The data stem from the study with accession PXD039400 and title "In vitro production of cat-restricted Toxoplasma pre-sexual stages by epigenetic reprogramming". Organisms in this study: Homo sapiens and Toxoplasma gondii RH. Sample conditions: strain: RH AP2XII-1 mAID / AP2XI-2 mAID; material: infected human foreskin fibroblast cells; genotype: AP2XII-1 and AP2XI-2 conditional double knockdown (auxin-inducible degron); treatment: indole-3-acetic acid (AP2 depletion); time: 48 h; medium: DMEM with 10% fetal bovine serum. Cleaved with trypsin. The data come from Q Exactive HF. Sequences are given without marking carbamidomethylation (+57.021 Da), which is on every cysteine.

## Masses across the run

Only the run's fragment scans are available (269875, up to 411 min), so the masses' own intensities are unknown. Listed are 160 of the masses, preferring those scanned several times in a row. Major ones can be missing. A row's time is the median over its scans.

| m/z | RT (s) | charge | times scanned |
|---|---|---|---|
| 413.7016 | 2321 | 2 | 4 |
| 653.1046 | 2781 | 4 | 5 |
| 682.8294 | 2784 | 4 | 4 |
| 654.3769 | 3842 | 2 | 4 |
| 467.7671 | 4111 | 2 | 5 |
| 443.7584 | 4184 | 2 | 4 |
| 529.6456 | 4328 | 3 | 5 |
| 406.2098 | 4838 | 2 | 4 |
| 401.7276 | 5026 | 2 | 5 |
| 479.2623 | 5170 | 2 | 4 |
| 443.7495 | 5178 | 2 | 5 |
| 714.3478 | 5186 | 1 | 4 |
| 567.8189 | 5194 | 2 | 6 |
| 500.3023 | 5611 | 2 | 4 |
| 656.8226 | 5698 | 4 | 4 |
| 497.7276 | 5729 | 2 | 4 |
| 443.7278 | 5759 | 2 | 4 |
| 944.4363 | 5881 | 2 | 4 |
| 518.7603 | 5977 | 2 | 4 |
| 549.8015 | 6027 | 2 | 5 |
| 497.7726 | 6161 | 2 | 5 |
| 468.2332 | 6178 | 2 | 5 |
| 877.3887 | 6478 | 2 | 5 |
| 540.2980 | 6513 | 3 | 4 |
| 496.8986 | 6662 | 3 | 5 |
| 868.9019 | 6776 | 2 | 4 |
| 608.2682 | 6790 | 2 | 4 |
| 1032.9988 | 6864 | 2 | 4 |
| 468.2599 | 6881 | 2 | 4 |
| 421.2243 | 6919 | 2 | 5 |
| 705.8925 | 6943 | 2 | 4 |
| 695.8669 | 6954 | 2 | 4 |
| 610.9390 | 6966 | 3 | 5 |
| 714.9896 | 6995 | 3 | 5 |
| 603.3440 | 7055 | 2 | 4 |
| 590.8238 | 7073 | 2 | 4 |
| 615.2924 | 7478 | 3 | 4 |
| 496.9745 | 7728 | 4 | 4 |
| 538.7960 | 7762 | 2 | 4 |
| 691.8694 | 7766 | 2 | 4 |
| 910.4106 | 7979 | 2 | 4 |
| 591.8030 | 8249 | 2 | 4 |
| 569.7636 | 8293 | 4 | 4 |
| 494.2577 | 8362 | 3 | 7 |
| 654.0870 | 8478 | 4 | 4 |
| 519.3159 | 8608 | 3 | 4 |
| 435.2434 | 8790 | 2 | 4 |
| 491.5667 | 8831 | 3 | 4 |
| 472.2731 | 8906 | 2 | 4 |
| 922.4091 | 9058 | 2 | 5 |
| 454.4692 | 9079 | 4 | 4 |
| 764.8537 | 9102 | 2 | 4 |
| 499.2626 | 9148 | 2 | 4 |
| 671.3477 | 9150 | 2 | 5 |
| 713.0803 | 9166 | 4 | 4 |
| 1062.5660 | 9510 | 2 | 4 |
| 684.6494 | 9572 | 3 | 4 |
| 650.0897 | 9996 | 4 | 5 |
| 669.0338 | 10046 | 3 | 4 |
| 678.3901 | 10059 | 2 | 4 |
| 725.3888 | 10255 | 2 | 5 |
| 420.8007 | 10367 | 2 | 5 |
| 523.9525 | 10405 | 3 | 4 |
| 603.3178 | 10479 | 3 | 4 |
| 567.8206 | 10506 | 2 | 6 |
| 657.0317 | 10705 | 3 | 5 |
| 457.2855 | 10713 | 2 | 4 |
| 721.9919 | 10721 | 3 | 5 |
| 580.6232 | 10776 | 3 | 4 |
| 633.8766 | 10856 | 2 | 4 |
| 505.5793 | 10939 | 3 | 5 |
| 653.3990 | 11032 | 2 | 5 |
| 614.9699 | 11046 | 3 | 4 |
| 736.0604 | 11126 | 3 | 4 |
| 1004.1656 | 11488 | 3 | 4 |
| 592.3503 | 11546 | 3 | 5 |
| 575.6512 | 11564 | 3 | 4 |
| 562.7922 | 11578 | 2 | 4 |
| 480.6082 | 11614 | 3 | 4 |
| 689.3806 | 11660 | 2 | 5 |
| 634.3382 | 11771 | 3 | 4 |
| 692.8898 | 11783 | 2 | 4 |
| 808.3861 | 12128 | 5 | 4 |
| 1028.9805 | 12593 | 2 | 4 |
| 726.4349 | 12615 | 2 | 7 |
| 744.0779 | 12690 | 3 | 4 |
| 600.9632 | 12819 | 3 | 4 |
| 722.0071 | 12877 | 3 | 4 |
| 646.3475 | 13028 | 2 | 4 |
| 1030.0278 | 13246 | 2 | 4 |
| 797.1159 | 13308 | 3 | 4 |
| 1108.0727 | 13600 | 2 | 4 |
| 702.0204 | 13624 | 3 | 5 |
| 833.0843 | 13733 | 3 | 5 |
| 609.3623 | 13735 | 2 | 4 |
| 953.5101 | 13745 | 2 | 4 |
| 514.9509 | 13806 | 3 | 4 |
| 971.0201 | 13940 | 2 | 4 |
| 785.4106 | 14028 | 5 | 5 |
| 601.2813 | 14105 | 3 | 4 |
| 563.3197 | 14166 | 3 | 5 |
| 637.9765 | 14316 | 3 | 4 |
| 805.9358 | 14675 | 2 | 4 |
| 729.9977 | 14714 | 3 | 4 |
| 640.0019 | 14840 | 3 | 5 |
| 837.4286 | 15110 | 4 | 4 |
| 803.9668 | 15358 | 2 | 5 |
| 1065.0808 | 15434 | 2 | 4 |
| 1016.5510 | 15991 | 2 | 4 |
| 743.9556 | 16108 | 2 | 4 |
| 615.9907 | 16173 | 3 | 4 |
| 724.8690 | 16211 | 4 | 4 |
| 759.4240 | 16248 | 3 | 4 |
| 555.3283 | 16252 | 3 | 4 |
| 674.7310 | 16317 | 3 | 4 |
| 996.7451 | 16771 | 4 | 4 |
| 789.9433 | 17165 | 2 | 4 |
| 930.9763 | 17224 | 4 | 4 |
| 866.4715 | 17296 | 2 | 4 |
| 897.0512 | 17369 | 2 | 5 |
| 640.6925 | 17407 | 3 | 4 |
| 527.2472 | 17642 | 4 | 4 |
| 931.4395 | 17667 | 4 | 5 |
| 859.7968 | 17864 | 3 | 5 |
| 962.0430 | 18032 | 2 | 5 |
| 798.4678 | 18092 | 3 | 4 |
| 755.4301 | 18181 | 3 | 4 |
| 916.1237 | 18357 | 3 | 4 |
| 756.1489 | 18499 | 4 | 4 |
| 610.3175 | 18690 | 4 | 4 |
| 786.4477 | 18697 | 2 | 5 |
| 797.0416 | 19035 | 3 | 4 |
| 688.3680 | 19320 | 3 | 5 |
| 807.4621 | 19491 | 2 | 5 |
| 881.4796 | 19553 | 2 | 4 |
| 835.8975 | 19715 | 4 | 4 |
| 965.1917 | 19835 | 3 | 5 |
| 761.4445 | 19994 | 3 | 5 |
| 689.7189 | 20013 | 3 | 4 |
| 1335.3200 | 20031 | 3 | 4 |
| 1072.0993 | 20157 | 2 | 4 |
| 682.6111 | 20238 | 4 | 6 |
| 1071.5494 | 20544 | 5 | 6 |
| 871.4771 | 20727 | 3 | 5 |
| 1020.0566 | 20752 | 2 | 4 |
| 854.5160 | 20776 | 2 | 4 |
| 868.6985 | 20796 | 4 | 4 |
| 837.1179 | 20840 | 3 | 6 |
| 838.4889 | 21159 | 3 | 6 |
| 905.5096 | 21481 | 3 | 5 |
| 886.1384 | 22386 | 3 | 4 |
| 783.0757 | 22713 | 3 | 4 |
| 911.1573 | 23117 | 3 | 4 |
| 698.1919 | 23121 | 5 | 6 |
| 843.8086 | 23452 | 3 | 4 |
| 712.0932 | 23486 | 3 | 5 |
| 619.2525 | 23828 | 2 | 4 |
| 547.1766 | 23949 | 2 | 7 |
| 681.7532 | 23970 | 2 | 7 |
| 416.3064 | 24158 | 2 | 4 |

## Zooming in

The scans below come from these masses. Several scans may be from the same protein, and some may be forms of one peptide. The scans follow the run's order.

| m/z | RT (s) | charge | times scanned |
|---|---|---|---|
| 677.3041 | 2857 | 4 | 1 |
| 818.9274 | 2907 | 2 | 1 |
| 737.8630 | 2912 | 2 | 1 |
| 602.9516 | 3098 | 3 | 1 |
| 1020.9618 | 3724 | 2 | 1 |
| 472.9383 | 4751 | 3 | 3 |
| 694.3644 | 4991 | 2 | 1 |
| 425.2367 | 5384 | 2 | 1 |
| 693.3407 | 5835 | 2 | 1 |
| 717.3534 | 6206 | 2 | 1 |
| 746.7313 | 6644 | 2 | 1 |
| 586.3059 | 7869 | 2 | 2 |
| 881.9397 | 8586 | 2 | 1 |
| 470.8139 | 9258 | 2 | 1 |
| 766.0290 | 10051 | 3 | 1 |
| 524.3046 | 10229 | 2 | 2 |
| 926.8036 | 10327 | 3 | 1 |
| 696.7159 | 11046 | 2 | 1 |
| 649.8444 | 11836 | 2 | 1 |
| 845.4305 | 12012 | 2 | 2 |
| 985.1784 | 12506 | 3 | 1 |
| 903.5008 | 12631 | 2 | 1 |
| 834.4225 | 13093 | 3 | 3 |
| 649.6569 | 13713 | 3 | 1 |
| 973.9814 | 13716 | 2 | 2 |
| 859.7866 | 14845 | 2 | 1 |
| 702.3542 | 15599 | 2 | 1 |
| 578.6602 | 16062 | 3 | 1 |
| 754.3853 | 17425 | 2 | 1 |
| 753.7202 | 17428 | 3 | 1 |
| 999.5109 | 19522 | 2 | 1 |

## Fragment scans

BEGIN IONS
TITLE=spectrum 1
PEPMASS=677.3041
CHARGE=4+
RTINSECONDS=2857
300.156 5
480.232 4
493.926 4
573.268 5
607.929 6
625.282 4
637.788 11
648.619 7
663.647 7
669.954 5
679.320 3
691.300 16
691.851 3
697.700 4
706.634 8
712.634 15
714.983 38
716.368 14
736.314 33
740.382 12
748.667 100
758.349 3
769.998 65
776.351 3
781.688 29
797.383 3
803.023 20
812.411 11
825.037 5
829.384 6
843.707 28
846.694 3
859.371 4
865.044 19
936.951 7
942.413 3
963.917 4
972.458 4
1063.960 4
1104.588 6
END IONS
Identified fragments: 480.23 (y8(2+)), 573.27 (y10(2+) +GE), 637.79 (y11(2+) +E), 607.93 (y15(3+)), 669.95 (y17(3+) +AD), 712.63 (y18(3+) +Q), 736.31 (y19(3+) +A), 770.00 (y20(3+) +T), 803.02 (y21(3+) +V), 865.04 (y23(3+) +GE), 300.16 (b3 +LGE)
Peptide: LGEVTAQADEM(ox)RDEGEGEEERPSR (prob. 90%)
Source protein: WD domain, G-beta repeat-containing protein (TGRH88_051510, A0A7J6JXD9, Toxoplasma gondii)

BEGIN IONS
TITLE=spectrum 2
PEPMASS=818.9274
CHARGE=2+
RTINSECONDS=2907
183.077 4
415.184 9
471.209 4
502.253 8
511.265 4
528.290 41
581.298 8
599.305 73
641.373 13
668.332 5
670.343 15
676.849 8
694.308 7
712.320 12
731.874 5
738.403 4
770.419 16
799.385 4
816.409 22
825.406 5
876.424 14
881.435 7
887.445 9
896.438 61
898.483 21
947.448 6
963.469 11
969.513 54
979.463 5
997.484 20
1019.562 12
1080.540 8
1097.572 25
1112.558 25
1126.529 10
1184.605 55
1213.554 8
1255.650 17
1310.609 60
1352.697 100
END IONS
Identified fragments: 528.29 (y4), 641.37 (y5 +L), 770.42 (y6 +E), 898.48 (y7 +Q), 969.51 (y8 +A), 1097.57 (y9 +Q), 1184.61 (y10 +S), 1255.65 (y11 +A), 1352.70 (y12 +P), 676.85 (y12(2+)), 668.33 (b7), 511.27 (y4-17), 1080.54 (y9-17), 731.87 (y13-18(2+))
Peptide: VGQPASQAQELPQQR (prob. 99%)
Source protein: WD domain, G-beta repeat-containing protein (TGRH88_051510, A0A7J6JXD9, Toxoplasma gondii)

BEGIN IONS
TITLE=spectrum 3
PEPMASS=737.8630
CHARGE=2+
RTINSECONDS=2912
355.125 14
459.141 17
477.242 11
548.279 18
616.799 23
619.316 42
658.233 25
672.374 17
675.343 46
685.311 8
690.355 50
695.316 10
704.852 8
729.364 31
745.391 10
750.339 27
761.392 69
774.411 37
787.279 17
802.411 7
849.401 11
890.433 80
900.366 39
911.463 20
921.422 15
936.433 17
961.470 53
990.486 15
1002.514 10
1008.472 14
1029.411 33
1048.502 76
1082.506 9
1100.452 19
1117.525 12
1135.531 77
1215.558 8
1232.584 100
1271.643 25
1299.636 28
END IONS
Identified fragments: 477.24 (y5), 548.28 (y6 +A), 619.32 (y7 +A), 690.36 (y8 +A), 761.39 (y9 +A), 890.43 (y10 +E), 961.47 (y11 +A), 1048.50 (y12 +S), 1135.53 (y13 +S), 1232.58 (y14 +P), 616.80 (y14(2+)), 1117.53 (y13-18), 1215.56 (y14-17)
Peptide: LEPSSAEAAAAGGSTR (prob. 99%)
Source protein: SPRY domain-containing protein (BN1205_014840, A0A0F7UMU3, Toxoplasma gondii)

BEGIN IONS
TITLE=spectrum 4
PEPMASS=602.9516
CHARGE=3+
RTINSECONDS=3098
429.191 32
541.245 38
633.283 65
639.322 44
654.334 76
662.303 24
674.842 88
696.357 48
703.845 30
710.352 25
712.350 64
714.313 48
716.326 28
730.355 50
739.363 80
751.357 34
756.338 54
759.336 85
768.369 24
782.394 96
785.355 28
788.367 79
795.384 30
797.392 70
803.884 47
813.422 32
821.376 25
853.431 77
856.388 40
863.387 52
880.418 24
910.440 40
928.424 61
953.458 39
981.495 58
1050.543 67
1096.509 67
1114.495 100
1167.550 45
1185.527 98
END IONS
Identified fragments: 751.36 (y7), 639.32 (y11(2+)), 674.84 (y12(2+) +A), 739.36 (y13(2+) +E), 803.88 (y14(2+) +E), 730.36 (y13-18(2+))
Peptide: EAEEAQRLEDTATESK (prob. 90%)
Source protein: WD domain, G-beta repeat-containing protein (TGRH88_051510, A0A7J6JXD9, Toxoplasma gondii)

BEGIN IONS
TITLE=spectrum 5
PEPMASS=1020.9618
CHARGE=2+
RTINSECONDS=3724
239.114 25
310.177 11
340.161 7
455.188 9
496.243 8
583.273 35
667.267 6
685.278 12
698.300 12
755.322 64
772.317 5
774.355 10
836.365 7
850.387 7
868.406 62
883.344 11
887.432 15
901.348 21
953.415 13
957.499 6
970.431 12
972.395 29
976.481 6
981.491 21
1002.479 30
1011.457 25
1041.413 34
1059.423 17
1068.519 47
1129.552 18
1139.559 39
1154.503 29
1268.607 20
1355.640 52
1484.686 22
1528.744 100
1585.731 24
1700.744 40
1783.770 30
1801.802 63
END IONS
Identified fragments: none
Peptide: no reliable match

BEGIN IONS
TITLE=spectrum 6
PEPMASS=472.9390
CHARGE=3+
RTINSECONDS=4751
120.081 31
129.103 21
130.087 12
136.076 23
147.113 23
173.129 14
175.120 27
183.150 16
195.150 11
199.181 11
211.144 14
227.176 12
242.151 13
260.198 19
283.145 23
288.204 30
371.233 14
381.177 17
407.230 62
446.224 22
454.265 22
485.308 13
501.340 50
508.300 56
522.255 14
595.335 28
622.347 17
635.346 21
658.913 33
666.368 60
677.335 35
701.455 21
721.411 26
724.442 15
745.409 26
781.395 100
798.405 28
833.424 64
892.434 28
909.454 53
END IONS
Identified fragments: 175.12 (y1 +R), 508.30 (y4 +PHV), 595.34 (y5 +S), 666.37 (y6 +A), 781.40 (y7 +D), 909.45 (y8 +Q), 892.43 (y8-17), 446.22 (y8-18(2+))
Peptide: IAPLLQDASPHVR (prob. 99%)
Source protein: SPRY domain-containing protein (BN1205_014840, A0A0F7UMU3, Toxoplasma gondii)

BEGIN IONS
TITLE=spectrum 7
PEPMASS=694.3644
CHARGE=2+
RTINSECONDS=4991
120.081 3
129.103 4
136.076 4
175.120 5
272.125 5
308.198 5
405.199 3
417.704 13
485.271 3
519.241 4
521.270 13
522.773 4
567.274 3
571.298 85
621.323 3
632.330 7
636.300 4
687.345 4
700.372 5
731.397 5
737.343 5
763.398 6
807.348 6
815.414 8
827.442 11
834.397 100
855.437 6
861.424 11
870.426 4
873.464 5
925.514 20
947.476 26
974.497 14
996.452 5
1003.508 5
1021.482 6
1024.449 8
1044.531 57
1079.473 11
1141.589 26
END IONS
Identified fragments: 175.12 (y1 +R), 521.27 (y5), 636.30 (y6 +D), 737.34 (y7 +T), 834.40 (y8 +P), 417.70 (y8(2+)), 947.48 (y9 +L), 1044.53 (y10 +P), 522.77 (y10(2+)), 1141.59 (y11 +P), 571.30 (y11(2+)), 308.20 (internal PPL), 621.32 (internal PPLPTD), 120.08 (imm(F))
Peptide: FVPPLPTDASTSR (prob. 99%)
Source protein: WD domain, G-beta repeat-containing protein (TGRH88_051510, A0A7J6JXD9, Toxoplasma gondii)
Further peaks fit a co-eluting peptide: EAALEAAVLNKEE/2 at m/z 693.86, with 272.13 (b3), 405.20 (y3), 519.24 (y4), 632.33 (y5), 731.40 (y6)

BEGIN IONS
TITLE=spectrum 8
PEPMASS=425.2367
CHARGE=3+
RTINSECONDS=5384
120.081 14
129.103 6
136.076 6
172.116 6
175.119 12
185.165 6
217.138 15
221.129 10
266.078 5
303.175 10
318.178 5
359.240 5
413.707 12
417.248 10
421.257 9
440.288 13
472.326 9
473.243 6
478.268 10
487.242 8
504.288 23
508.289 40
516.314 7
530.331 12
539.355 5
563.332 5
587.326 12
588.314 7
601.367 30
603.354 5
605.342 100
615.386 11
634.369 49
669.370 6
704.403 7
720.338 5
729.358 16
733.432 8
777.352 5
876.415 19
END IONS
Identified fragments: none
Peptide: unidentified

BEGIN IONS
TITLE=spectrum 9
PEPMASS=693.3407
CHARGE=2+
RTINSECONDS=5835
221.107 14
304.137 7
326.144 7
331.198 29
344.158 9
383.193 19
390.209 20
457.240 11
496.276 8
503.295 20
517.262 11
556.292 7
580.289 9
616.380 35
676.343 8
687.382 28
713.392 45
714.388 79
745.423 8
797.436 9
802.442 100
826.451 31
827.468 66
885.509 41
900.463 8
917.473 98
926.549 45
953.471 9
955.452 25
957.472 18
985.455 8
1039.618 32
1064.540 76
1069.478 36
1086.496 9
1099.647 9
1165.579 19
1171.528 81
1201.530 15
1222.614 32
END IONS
Identified fragments: 390.21 (y4), 503.30 (y5 +I), 616.38 (y6 +L), 745.42 (y7 +E), 802.44 (y8 +G), 917.47 (y9 +D), 1064.54 (y10 +F), 1165.58 (y11 +T), 1222.61 (y12 +G)
Peptide: YGTFDGELISAGR (prob. 99%)
Source protein: Endonuclease/exonuclease/phosphatase domain-containing protein (BN1205_014710, A0A0F7UTP3, Toxoplasma gondii)

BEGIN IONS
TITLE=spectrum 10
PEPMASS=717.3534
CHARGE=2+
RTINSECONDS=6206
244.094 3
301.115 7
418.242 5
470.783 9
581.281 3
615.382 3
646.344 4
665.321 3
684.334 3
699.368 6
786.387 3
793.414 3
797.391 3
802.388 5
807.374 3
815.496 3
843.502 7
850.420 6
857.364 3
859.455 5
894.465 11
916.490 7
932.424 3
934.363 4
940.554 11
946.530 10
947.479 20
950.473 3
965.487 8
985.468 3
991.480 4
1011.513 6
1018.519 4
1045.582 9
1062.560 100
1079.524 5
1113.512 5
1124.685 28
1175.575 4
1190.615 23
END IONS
Identified fragments: 418.24 (y4), 646.34 (y6 +LD), 793.41 (y7 +F), 894.47 (y8 +T), 965.49 (y9 +A), 1062.56 (y10 +P), 1190.62 (y12 +GA), 244.09 (b2 +DQ), 301.12 (b3 +G), 947.48 (y9-18)
Peptide: DQGAPATFLDGVSR (prob. 99%)
Source protein: SPRY domain-containing protein (BN1205_014840, A0A0F7UMU3, Toxoplasma gondii)

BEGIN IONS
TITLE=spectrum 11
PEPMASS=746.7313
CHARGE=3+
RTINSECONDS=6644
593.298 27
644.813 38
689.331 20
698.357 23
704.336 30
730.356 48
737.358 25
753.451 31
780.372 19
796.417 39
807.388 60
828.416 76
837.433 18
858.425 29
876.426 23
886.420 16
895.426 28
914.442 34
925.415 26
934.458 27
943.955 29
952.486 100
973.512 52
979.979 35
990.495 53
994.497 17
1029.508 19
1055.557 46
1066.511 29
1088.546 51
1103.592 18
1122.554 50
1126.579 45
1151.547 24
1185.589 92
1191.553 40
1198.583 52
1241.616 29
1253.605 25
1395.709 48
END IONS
Identified fragments: 753.45 (y6), 1055.56 (y9 +SSQ), 1126.58 (y10 +A), 1241.62 (y11 +D), 730.36 (y13(2+) +AM(ox)), 828.42 (y15(2+) +PV), 698.36 (y13-64(2+)), 796.42 (y15-64(2+)), 876.43 (y16-18(2+)), 973.51 (b18-18(2+))
Peptide: ILQLNPVAM(ox)DASSQHTLQVR at M+1 (prob. 85%)
Source protein: WD domain, G-beta repeat-containing protein (TGRH88_051510, A0A7J6JXD9, Toxoplasma gondii)

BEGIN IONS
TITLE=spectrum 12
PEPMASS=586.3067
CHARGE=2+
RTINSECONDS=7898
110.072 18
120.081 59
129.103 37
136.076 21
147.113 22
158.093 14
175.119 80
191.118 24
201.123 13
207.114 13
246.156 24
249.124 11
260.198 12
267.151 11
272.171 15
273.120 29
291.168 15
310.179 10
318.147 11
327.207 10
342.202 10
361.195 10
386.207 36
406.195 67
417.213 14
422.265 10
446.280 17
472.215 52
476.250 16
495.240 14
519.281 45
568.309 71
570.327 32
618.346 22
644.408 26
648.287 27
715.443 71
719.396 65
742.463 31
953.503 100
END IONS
Identified fragments: 147.11 (y1 +K), 291.17 (y3 +GS), 406.20 (y4 +N(deam)), 519.28 (y5 +L), 618.35 (y6 +V), 719.40 (y7 +T), 953.50 (y9 +SF), 129.10 (y1-18), 191.12 (a2), 120.08 (imm(F))
Peptide: AFSFTVLN(deam)GSK (prob. 99%)
Source protein: Endonuclease/exonuclease/phosphatase domain-containing protein (BN1205_014710, A0A0F7UTP3, Toxoplasma gondii)

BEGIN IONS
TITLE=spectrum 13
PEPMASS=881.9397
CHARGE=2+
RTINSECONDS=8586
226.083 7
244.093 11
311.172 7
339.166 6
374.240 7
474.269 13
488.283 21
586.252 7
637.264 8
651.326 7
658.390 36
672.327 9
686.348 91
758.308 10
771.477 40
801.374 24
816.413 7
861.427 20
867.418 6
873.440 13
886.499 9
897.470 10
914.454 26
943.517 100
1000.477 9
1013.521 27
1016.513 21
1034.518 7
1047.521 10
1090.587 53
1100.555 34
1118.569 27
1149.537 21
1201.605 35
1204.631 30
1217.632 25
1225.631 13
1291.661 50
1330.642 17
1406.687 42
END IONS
Identified fragments: 374.24 (y3 +VQK), 488.28 (y4 +N), 658.39 (y6 +GL), 771.48 (y7 +L), 886.50 (y8 +D), 943.52 (y9 +G), 1090.59 (y10 +F), 1204.63 (y11 +N), 1291.66 (y12 +S), 1406.69 (y13 +D), 244.09 (b2 +EN), 226.08 (b2-18), 339.17 (b3-18)
Peptide: ENLDSNFGDLGLNVQK (prob. 99%)
Source protein: Sec1 family protein (BN1205_018340, B9PI32, Toxoplasma gondii)

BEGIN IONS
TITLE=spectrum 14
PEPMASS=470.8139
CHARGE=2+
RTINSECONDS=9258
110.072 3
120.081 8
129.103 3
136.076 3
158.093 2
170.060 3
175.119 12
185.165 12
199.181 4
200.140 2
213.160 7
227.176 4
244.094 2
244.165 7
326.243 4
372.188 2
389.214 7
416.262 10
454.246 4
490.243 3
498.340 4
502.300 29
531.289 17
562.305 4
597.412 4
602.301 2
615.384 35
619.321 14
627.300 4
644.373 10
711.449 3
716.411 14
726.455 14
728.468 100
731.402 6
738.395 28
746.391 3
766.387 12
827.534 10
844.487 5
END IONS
Identified fragments: 175.12 (y1 +R), 389.21 (y3 +VD), 502.30 (y4 +I), 615.38 (y5 +L), 728.47 (y6 +L), 827.53 (y7 +V), 213.16 (b2 +LV), 326.24 (b3 +L), 158.09 (y1-17), 372.19 (y3-17), 185.17 (a2), 199.18 (internal LL-28), 227.18 (internal LL)
Peptide: LVLLIVDR (prob. 99%)
Source protein: Sec1 family protein (BN1205_018340, B9PI32, Toxoplasma gondii)

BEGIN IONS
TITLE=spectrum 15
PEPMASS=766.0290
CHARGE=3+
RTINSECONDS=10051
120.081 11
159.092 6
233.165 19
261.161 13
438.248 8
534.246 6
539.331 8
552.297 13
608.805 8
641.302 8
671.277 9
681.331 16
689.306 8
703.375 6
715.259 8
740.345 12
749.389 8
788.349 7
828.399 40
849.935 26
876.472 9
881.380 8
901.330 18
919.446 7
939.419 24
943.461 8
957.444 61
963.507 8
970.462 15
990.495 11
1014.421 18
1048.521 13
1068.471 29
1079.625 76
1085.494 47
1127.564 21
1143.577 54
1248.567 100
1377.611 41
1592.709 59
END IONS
Identified fragments: 438.25 (y4), 552.30 (y5 +N), 681.33 (y6 +E), 828.40 (y7 +F), 957.44 (y8 +E), 1085.49 (y9 +Q), 1248.57 (y10 +Y), 1377.61 (y11 +E), 689.31 (y11(2+)), 1592.71 (y13 +NT), 261.16 (b2 +IF), 1048.52 (b9), 939.42 (y8-18), 1068.47 (y9-17), 534.25 (y9-18(2+)), 788.35 (y13-17(2+)), 881.38 (y14-17(2+)), 233.17 (a2), 120.08 (imm(F)), 159.09 (imm(W))
Peptide: IFVGTWNTEYQEFENHGPK (prob. 99%)
Source protein: Endonuclease/exonuclease/phosphatase domain-containing protein (BN1205_014710, A0A0F7UTP3, Toxoplasma gondii)

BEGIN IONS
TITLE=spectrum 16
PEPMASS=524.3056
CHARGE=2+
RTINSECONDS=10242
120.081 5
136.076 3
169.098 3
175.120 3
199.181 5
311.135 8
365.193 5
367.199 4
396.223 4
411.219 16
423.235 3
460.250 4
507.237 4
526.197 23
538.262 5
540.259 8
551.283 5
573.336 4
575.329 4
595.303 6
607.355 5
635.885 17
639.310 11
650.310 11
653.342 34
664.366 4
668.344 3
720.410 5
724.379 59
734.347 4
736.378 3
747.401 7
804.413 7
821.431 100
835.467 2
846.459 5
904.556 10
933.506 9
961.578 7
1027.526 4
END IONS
Identified fragments: 175.12 (y1 +R), 540.26 (y3 +W(diox)F), 653.34 (y4 +I), 724.38 (y5 +A), 821.43 (y6 +P), 411.22 (y6(2+)), 804.41 (y6-17), 199.18 (a2), 169.10 (internal PA), 120.08 (imm(F))
Peptide: IIPAIW(diox)FR (prob. 90%)
Source protein: Endoplasmic reticulum-Golgi intermediate compartment protein 1 (ERGIC1, Q969X5, Homo sapiens)

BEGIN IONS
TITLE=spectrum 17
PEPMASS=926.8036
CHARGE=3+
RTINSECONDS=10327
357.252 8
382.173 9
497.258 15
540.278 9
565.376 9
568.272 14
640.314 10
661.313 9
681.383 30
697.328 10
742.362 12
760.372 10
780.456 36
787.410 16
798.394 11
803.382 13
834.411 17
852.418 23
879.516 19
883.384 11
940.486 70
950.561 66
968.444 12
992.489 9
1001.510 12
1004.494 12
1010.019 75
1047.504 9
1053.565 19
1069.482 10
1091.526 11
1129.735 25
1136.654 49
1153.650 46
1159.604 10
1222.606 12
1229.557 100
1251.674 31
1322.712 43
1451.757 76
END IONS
Identified fragments: 497.26 (y5), 681.38 (y7 +AI), 780.46 (y8 +V), 879.52 (y9 +V), 950.56 (y10 +A), 1136.65 (y12 +SV), 1251.67 (y13 +D), 1322.71 (y14 +A), 1451.76 (y15 +E), 1010.02 (y20(2+)), 661.31 (b6), 760.37 (b7 +V), 1001.51 (y20-17(2+)), 742.36 (b7-18), 968.44 (b9-17), 568.27 (internal PQENV)
Peptide: LETTTDVPQENVEADSVAVVAIAHGGR (prob. 90%)
Source protein: Hydrolase, NUDIX family domain containing protein (BN1205_089160, A0A0F7UVF5, Toxoplasma gondii)

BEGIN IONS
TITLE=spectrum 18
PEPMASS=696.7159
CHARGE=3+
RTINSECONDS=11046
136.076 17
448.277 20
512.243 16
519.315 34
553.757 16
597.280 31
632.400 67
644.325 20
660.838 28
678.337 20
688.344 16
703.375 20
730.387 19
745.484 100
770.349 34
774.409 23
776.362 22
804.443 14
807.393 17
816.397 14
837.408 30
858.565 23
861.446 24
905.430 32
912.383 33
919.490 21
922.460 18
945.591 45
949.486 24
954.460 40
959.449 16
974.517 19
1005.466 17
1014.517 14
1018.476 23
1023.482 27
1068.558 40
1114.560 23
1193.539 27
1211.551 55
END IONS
Identified fragments: 448.28 (y4), 519.32 (y5 +A), 632.40 (y6 +L), 745.48 (y7 +L), 858.57 (y8 +I), 954.46 (b9), 1023.48 (b10-18), 512.24 (b10-18(2+)), 1211.55 (b12-18)
Peptide: TPSVHTTTESTSILLASLTK at M+1 (prob. 90%)
Source protein: SPRY domain-containing protein (BN1205_014840, A0A0F7UMU3, Toxoplasma gondii)

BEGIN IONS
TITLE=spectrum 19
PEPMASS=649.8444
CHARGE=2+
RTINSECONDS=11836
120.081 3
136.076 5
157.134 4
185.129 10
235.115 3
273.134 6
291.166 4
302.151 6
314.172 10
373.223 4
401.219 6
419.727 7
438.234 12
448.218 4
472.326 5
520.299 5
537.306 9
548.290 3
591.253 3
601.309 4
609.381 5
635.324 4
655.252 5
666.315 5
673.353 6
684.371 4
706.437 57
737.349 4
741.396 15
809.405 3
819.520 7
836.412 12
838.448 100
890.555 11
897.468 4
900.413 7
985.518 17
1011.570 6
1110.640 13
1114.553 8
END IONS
Identified fragments: 291.17 (y3 +SGK), 438.23 (y4 +F), 537.31 (y5 +V), 684.37 (y6 +F), 741.40 (y7 +G), 838.45 (y8 +P), 419.73 (y8(2+)), 985.52 (y9 +F), 1114.55 (y10 +E), 185.13 (b2 +IA), 314.17 (b3 +E), 157.13 (a2), 302.15 (internal FPG), 401.22 (internal PGFV), 548.29 (internal PGFVF), 635.32 (internal PGFVFS), 120.08 (imm(F))
Peptide: IAEFPGFVFSGK (prob. 99%)
Source protein: WD domain, G-beta repeat-containing protein (TGRH88_051510, A0A7J6JXD9, Toxoplasma gondii)

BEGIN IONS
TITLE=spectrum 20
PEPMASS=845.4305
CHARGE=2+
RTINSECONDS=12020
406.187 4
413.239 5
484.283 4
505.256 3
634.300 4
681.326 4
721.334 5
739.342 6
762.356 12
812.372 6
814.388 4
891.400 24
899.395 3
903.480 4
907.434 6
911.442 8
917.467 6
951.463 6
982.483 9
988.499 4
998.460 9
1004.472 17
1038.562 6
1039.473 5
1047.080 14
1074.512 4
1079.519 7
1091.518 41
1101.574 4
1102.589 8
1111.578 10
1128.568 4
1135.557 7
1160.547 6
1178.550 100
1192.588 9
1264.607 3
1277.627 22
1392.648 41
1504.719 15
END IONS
Identified fragments: 406.19 (y3 +ACR), 505.26 (y4 +V), 634.30 (y5 +E), 762.36 (y6 +Q), 891.40 (y7 +E), 1004.47 (y8 +L), 1091.52 (y9 +S), 1178.55 (y10 +S), 1277.63 (y11 +V), 1392.65 (y12 +D), 413.24 (b4), 1160.55 (y10-18), 1038.56 (b10-18)
Peptide: ALLDVSSLEQEVACR (prob. 99%)
Source protein: Sec1 family protein (BN1205_018340, B9PI32, Toxoplasma gondii)

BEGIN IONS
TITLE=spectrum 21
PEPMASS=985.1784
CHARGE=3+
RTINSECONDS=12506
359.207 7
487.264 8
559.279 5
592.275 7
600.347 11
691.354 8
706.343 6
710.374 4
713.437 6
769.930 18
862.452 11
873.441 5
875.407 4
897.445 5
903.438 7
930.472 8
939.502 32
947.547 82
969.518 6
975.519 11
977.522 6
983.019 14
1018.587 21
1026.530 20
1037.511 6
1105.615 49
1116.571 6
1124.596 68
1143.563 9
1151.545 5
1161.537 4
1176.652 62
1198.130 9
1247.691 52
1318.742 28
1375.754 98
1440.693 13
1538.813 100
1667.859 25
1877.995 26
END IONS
Identified fragments: 359.21 (y3 +PSR), 487.26 (y4 +Q), 600.35 (y5 +L), 713.44 (y6 +L), 947.55 (y8 +PH), 1018.59 (y9 +A), 1105.62 (y10 +S), 1176.65 (y11 +A), 1247.69 (y12 +A), 1318.74 (y13 +A), 1375.75 (y14 +G), 1538.81 (y15 +Y), 1667.86 (y16 +E), 1878.00 (y18 +PL), 939.50 (y18(2+)), 983.02 (y19(2+) +S), 1026.53 (y20(2+) +S), 1124.60 (y22(2+) +PV), 1198.13 (y23(2+) +F), 559.28 (b5), 706.34 (b6 +F)
Peptide: LSTEQFPVSSPLEYGAAASAPHLLQPSR (prob. 99%)
Source protein: Sec1 family protein (BN1205_018340, B9PI32, Toxoplasma gondii)

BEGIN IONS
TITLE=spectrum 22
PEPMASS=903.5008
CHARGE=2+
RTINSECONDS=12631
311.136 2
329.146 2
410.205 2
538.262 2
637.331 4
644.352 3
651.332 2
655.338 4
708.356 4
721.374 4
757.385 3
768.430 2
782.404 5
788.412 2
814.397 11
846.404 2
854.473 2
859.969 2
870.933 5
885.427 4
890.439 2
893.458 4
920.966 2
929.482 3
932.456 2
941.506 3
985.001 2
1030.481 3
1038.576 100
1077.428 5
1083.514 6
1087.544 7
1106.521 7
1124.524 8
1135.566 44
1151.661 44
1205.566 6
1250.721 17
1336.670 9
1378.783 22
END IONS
Identified fragments: 644.35 (y5), 854.47 (y7 +PL), 941.51 (y8 +S), 1038.58 (y9 +P), 1151.66 (y10 +L), 1250.72 (y11 +V), 1378.78 (y12 +Q), 329.15 (b3 +EQA), 655.34 (b6 +VQV), 768.43 (b7 +L), 311.14 (b3-18), 410.21 (b4-18), 538.26 (b5-18), 637.33 (b6-18)
Peptide: EQAVQVLPSPLPVSWR (prob. 99%)
Source protein: Sec1 family protein (BN1205_018340, B9PI32, Toxoplasma gondii)

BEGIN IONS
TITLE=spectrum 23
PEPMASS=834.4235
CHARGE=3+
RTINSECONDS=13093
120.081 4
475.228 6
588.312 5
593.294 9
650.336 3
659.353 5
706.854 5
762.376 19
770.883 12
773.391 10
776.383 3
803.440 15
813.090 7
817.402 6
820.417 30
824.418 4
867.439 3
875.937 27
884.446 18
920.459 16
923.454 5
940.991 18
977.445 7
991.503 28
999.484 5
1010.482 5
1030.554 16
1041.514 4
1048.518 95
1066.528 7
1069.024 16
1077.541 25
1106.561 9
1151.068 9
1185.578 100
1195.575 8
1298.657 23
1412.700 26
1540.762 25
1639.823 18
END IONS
Identified fragments: 475.23 (y5), 588.31 (y6 +L), 659.35 (y7 +A), 773.39 (y8 +N), 920.46 (y9 +F), 991.50 (y10 +A), 1048.52 (y11 +G), 1185.58 (y12 +H), 593.29 (y12(2+)), 1298.66 (y13 +I), 1412.70 (y14 +N), 706.85 (y14(2+)), 1540.76 (y15 +Q), 770.88 (y15(2+)), 1639.82 (y16 +V), 820.42 (y16(2+)), 884.45 (y17(2+) +Q), 940.99 (y18(2+) +L), 1077.54 (y21(2+) +GDT), 1151.07 (y22(2+) +F), 1106.56 (b22(2+)), 762.38 (y15-17(2+)), 875.94 (y17-17(2+)), 1069.02 (y21-17(2+)), 120.08 (imm(F))
Peptide: LSFGDTLQVQNIHGAFNALGGADR (prob. 99%)
Source protein: Endoplasmic reticulum-Golgi intermediate compartment protein 1 (ERGIC1, Q969X5, Homo sapiens)

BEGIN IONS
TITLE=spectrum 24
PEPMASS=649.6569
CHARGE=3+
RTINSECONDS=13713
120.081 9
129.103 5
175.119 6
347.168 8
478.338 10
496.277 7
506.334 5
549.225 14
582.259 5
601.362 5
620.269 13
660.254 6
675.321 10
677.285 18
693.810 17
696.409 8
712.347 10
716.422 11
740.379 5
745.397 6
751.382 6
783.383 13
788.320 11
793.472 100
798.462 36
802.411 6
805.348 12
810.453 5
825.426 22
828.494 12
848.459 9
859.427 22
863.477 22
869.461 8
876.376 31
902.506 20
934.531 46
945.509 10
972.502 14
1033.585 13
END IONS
Identified fragments: 175.12 (y1 +R), 347.17 (y3 +GD), 549.23 (y5 +SD), 677.29 (y6 +Q), 805.35 (y7 +Q), 876.38 (y8 +A), 496.28 (b5), 825.43 (b8 +LSE), 972.50 (b9 +F), 660.25 (y6-17), 788.32 (y7-17), 120.08 (imm(F))
Peptide: LPGDLLSEFVAQQSDGDR (prob. 99%)
Source protein: WD domain, G-beta repeat-containing protein (TGRH88_051510, A0A7J6JXD9, Toxoplasma gondii)

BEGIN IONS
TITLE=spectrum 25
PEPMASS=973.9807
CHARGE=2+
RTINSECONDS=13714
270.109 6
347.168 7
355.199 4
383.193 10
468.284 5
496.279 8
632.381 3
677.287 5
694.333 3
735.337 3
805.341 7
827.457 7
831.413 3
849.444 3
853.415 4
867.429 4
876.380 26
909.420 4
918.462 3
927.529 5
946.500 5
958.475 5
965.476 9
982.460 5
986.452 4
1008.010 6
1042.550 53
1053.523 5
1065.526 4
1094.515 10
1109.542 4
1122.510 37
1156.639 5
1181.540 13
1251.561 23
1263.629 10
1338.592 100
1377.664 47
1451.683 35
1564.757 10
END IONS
Same neutral mass as scan 24, at another charge and at about the same time. The peaks in common include scan 24's b5, y3, y6, y7 and y8.
Identified fragments: 347.17 (y3 +GDR), 677.29 (y6 +QSD), 805.34 (y7 +Q), 876.38 (y8 +A), 1122.51 (y10 +FV), 1251.56 (y11 +E), 1338.59 (y12 +S), 1451.68 (y13 +L), 1564.76 (y14 +L), 383.19 (b4), 496.28 (b5 +L), 355.20 (a4), 468.28 (a5), 965.48 (parent-17(2+)), 270.11 (internal PGD)
Peptide: LPGDLLSEFVAQQSDGDR (prob. 99%)
Source protein: WD domain, G-beta repeat-containing protein (TGRH88_051510, A0A7J6JXD9, Toxoplasma gondii)

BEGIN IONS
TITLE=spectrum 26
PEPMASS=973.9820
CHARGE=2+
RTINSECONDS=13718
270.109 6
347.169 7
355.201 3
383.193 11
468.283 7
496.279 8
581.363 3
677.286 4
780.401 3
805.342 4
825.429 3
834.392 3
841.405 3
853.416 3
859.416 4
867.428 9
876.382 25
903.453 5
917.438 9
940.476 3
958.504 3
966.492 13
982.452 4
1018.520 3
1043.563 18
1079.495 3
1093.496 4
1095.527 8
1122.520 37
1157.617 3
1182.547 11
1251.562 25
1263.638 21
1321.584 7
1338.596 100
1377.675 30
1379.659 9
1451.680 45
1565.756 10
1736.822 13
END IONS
The same neutral mass as scan 24, in a different charge state and at about the same time. Shared peaks include that scan's b5, y3, y6, y7 and y8.
Identified fragments: 347.17 (y3 +GDR), 677.29 (y6 +QSD), 805.34 (y7 +Q), 876.38 (y8 +A), 1122.52 (y10 +FV), 1251.56 (y11 +E), 1338.60 (y12 +S), 1451.68 (y13 +L), 1736.82 (y16 +GDL), 917.44 (y17(2+) +P), 383.19 (b4), 496.28 (b5 +L), 355.20 (a4), 468.28 (a5), 270.11 (internal PGD)
Peptide: LPGDLLSEFVAQQSDGDR (prob. 99%)
Source protein: WD domain, G-beta repeat-containing protein (TGRH88_051510, A0A7J6JXD9, Toxoplasma gondii)

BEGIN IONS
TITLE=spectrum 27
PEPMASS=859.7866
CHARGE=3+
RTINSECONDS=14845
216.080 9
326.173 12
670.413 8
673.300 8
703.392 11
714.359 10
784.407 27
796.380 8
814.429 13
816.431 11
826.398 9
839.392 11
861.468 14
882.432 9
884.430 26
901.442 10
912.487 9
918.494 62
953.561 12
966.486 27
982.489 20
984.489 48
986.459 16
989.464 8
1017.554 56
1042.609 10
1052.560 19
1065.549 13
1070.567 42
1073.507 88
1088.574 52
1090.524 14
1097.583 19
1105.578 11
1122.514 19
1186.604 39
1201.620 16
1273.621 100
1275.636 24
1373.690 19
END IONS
Identified fragments: 703.39 (y6), 918.49 (y8 +SQ), 1017.55 (y9 +V), 1088.57 (y10 +A), 912.49 (b8), 1070.57 (b10 +TG), 1201.62 (b11 +M), 814.43 (y7-17), 901.44 (y8-17), 1052.56 (b10-18)
Peptide: VLLLDQETTGMVSTAVSQSDILQK at M+1 (prob. 90%)
Source protein: Sec1 family protein (BN1205_018340, B9PI32, Toxoplasma gondii)

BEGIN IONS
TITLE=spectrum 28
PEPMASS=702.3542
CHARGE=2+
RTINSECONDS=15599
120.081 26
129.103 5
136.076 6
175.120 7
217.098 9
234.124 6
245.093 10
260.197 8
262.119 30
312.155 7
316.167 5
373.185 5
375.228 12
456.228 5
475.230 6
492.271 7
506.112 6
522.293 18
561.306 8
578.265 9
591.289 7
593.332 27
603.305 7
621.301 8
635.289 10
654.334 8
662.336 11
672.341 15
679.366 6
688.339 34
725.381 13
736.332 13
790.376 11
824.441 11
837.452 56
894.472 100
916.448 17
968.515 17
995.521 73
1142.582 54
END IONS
Identified fragments: 260.20 (y2 +LK), 375.23 (y3 +D), 522.29 (y4 +F), 593.33 (y5 +A), 837.45 (y7 +PF), 894.47 (y8 +G), 995.52 (y9 +T), 1142.58 (y10 +F), 262.12 (b2 +FN), 129.10 (y1-18), 245.09 (b2-17), 234.12 (a2), 316.17 (internal PFA), 373.19 (internal GPFA), 578.27 (internal PFAFD), 120.08 (imm(F))
Peptide: FNFTGPFAFDLK (prob. 99%)
Source protein: SPRY domain-containing protein (BN1205_014840, A0A0F7UMU3, Toxoplasma gondii)

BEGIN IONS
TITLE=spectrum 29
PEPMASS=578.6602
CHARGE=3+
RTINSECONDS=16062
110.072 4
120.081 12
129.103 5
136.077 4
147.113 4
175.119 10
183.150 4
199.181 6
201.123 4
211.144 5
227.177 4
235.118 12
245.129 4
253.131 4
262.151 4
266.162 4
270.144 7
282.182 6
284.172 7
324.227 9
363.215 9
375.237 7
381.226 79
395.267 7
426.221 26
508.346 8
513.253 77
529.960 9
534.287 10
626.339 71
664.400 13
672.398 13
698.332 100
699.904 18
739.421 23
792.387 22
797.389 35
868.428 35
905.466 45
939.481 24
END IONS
Identified fragments: 147.11 (y1 +K), 284.17 (y2 +H), 381.23 (y3 +P), 698.33 (y6 +AMD), 868.43 (y8 +AV), 939.48 (y9 +A), 282.18 (b3 +APL), 395.27 (b4 +L), 508.35 (b5 +L), 129.10 (y1-18), 266.16 (y2-18), 363.22 (y3-18), 664.40 (b7-18), 183.15 (internal PL-28), 199.18 (internal LL-28), 201.12 (internal LS), 211.14 (internal PL), 227.18 (internal LL), 235.12 (internal PH), 324.23 (internal PLL), 110.07 (imm(H))
Peptide: APLLLSSIAAVAMDPHK (prob. 99%)
Source protein: WD domain, G-beta repeat-containing protein (TGRH88_051510, A0A7J6JXD9, Toxoplasma gondii)

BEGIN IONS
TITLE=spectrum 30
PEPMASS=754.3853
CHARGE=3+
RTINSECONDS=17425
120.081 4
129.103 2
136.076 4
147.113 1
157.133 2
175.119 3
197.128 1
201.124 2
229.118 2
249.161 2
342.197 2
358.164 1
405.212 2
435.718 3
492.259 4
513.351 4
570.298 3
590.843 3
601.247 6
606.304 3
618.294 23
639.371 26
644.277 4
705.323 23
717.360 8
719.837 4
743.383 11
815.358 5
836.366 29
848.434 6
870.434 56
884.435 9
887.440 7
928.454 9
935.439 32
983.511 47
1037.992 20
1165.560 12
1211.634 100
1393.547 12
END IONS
Identified fragments: 147.11 (y1 +K), 618.29 (y5), 705.32 (y6 +S), 836.37 (y7 +M), 935.44 (y8 +V), 870.43 (b8), 435.72 (b8(2+)), 983.51 (b9 +L), 492.26 (b9(2+)), 1211.63 (b11 +LD), 129.10 (y1-18), 175.12 (b3-18(2+)), 201.12 (internal DL-28), 229.12 (internal DL), 358.16 (internal EDL), 601.25 (internal PGTTED)
Peptide: RIPGTTEDLLDIVMSPMQDK at M+2 (prob. 90%)
Source protein: Sec1 family protein (BN1205_018340, B9PI32, Toxoplasma gondii)

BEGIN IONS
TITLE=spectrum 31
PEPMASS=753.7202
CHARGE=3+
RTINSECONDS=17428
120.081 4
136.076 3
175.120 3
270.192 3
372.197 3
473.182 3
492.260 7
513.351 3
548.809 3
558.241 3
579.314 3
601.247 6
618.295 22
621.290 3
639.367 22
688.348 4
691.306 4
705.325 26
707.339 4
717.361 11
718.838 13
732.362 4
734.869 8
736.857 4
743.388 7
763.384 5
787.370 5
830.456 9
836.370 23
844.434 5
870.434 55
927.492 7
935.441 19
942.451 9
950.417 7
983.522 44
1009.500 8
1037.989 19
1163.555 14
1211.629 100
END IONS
Identified fragments: 618.30 (y5), 705.33 (y6 +S), 836.37 (y7 +M), 935.44 (y8 +V), 1163.56 (y10 +DI), 270.19 (b2 +RI), 870.43 (b8), 983.52 (b9 +L), 492.26 (b9(2+)), 548.81 (b10(2+) +L), 1211.63 (b11 +D), 372.20 (y3-18), 175.12 (b3-18(2+)), 601.25 (internal PGTTED)
Peptide: RIPGTTEDLLDIVMSPMQDK (prob. 90%)
Source protein: Sec1 family protein (BN1205_018340, B9PI32, Toxoplasma gondii)

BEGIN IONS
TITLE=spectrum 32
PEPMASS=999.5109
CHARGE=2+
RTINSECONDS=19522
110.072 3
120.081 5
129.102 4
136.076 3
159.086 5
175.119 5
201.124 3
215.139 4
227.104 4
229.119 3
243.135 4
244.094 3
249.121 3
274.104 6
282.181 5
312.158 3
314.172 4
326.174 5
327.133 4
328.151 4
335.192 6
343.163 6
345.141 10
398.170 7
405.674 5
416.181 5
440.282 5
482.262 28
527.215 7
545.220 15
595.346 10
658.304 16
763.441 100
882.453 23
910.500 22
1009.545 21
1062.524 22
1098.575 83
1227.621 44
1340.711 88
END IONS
Identified fragments: 335.19 (y3 +STK), 482.26 (y4 +F), 595.35 (y5 +I), 763.44 (y7 +PA), 910.50 (y8 +F), 1098.58 (y10 +TS), 1227.62 (y11 +E), 1340.71 (y12 +L), 274.10 (b3 +SDA), 345.14 (b4 +A), 416.18 (b5 +A), 545.22 (b6 +E), 658.30 (b7 +I), 129.10 (y1-18), 327.13 (b4-18), 398.17 (b5-18), 527.22 (b6-18), 215.14 (internal EI-28), 243.14 (internal EI), 282.18 (internal PAI), 314.17 (internal AEI), 343.16 (internal AAAE), 120.08 (imm(F))
Peptide: SDAAAEILETSFPAIFSTK (prob. 99%)
Source protein: SPRY domain-containing protein (BN1205_014840, A0A0F7UMU3, Toxoplasma gondii)

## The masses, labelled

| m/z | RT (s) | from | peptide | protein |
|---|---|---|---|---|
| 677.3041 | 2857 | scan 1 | LGEVTAQADEM(ox)RDEGEGEEERPSR | WD domain, G-beta repeat-containing protein (A0A7J6JXD9) |
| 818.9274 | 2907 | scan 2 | VGQPASQAQELPQQR | WD domain, G-beta repeat-containing protein (A0A7J6JXD9) |
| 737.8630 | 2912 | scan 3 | LEPSSAEAAAAGGSTR | SPRY domain-containing protein (A0A0F7UMU3) |
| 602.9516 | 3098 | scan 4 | EAEEAQRLEDTATESK | WD domain, G-beta repeat-containing protein (A0A7J6JXD9) |
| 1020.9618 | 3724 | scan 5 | unknown | - |
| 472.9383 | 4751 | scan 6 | IAPLLQDASPHVR | SPRY domain-containing protein (A0A0F7UMU3) |
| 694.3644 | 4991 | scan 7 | FVPPLPTDASTSR | WD domain, G-beta repeat-containing protein (A0A7J6JXD9) |
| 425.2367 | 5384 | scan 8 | unknown | - |
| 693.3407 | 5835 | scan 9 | YGTFDGELISAGR | Endonuclease/exonuclease/phosphatase domain-containing protein (A0A0F7UTP3) |
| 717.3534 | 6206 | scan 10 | DQGAPATFLDGVSR | SPRY domain-containing protein (A0A0F7UMU3) |
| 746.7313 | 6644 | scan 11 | ILQLNPVAM(ox)DASSQHTLQVR at M+1 | WD domain, G-beta repeat-containing protein (A0A7J6JXD9) |
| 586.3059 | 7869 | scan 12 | AFSFTVLN(deam)GSK | Endonuclease/exonuclease/phosphatase domain-containing protein (A0A0F7UTP3) |
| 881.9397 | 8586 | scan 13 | ENLDSNFGDLGLNVQK | Sec1 family protein (B9PI32) |
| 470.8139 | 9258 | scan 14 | LVLLIVDR | Sec1 family protein (B9PI32) |
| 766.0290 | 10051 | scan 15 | IFVGTWNTEYQEFENHGPK | Endonuclease/exonuclease/phosphatase domain-containing protein (A0A0F7UTP3) |
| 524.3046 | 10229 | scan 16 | IIPAIW(diox)FR | ERGIC1 |
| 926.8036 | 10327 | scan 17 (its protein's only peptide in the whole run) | LETTTDVPQENVEADSVAVVAIAHGGR | Hydrolase, NUDIX family domain containing protein (A0A0F7UVF5) (rests on one peptide) |
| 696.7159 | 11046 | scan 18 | TPSVHTTTESTSILLASLTK at M+1 | SPRY domain-containing protein (A0A0F7UMU3) |
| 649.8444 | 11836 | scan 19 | IAEFPGFVFSGK | WD domain, G-beta repeat-containing protein (A0A7J6JXD9) |
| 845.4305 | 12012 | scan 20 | ALLDVSSLEQEVACR | Sec1 family protein (B9PI32) |
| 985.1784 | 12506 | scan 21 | LSTEQFPVSSPLEYGAAASAPHLLQPSR | Sec1 family protein (B9PI32) |
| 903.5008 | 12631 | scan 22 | EQAVQVLPSPLPVSWR | Sec1 family protein (B9PI32) |
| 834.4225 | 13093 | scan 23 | LSFGDTLQVQNIHGAFNALGGADR | ERGIC1 |
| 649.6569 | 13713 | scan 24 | LPGDLLSEFVAQQSDGDR | WD domain, G-beta repeat-containing protein (A0A7J6JXD9) |
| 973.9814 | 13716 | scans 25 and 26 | LPGDLLSEFVAQQSDGDR | WD domain, G-beta repeat-containing protein (A0A7J6JXD9) |
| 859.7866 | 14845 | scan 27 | VLLLDQETTGMVSTAVSQSDILQK at M+1 | Sec1 family protein (B9PI32) |
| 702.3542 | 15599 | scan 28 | FNFTGPFAFDLK | SPRY domain-containing protein (A0A0F7UMU3) |
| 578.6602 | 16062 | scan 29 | APLLLSSIAAVAMDPHK | WD domain, G-beta repeat-containing protein (A0A7J6JXD9) |
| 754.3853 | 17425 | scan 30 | RIPGTTEDLLDIVMSPMQDK at M+2 | Sec1 family protein (B9PI32) |
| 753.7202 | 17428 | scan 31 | RIPGTTEDLLDIVMSPMQDK | Sec1 family protein (B9PI32) |
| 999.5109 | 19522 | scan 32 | SDAAAEILETSFPAIFSTK | SPRY domain-containing protein (A0A0F7UMU3) |

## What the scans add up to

- Scans 1, 2, 4, 7, 11, 19, 24, 25, 26 and 29: 8 peptides of WD domain, G-beta repeat-containing protein (TGRH88_051510, A0A7J6JXD9, Toxoplasma gondii). These scans cover residues 11-25, 123-140, 333-344, 352-381, 562-581, 788-803 and 836-859 of its 904 residues.
- Scans 3, 6, 10, 18, 28 and 32: 6 peptides of SPRY domain-containing protein (BN1205_014840, A0A0F7UMU3, Toxoplasma gondii). These scans cover residues 37-50, 232-243, 432-447, 508-527, 540-558 and 599-611 of its 740 residues.
- Scans 9, 12 and 15: 3 peptides of Endonuclease/exonuclease/phosphatase domain-containing protein (BN1205_014710, A0A0F7UTP3, Toxoplasma gondii). These scans cover residues 134-146, 208-226 and 414-424 of its 682 residues.
- Scans 13, 14, 20, 21, 22, 27, 30 and 31: 7 peptides of Sec1 family protein (BN1205_018340, B9PI32, Toxoplasma gondii). These scans cover residues 28-51, 271-278, 311-330, 334-349, 405-419, 540-567 and 623-638 of its 648 residues.
- Scans 16 and 23: 2 peptides of Endoplasmic reticulum-Golgi intermediate compartment protein 1 (ERGIC1, Q969X5, Homo sapiens). These scans cover residues 153-176 and 225-232 of its 290 residues.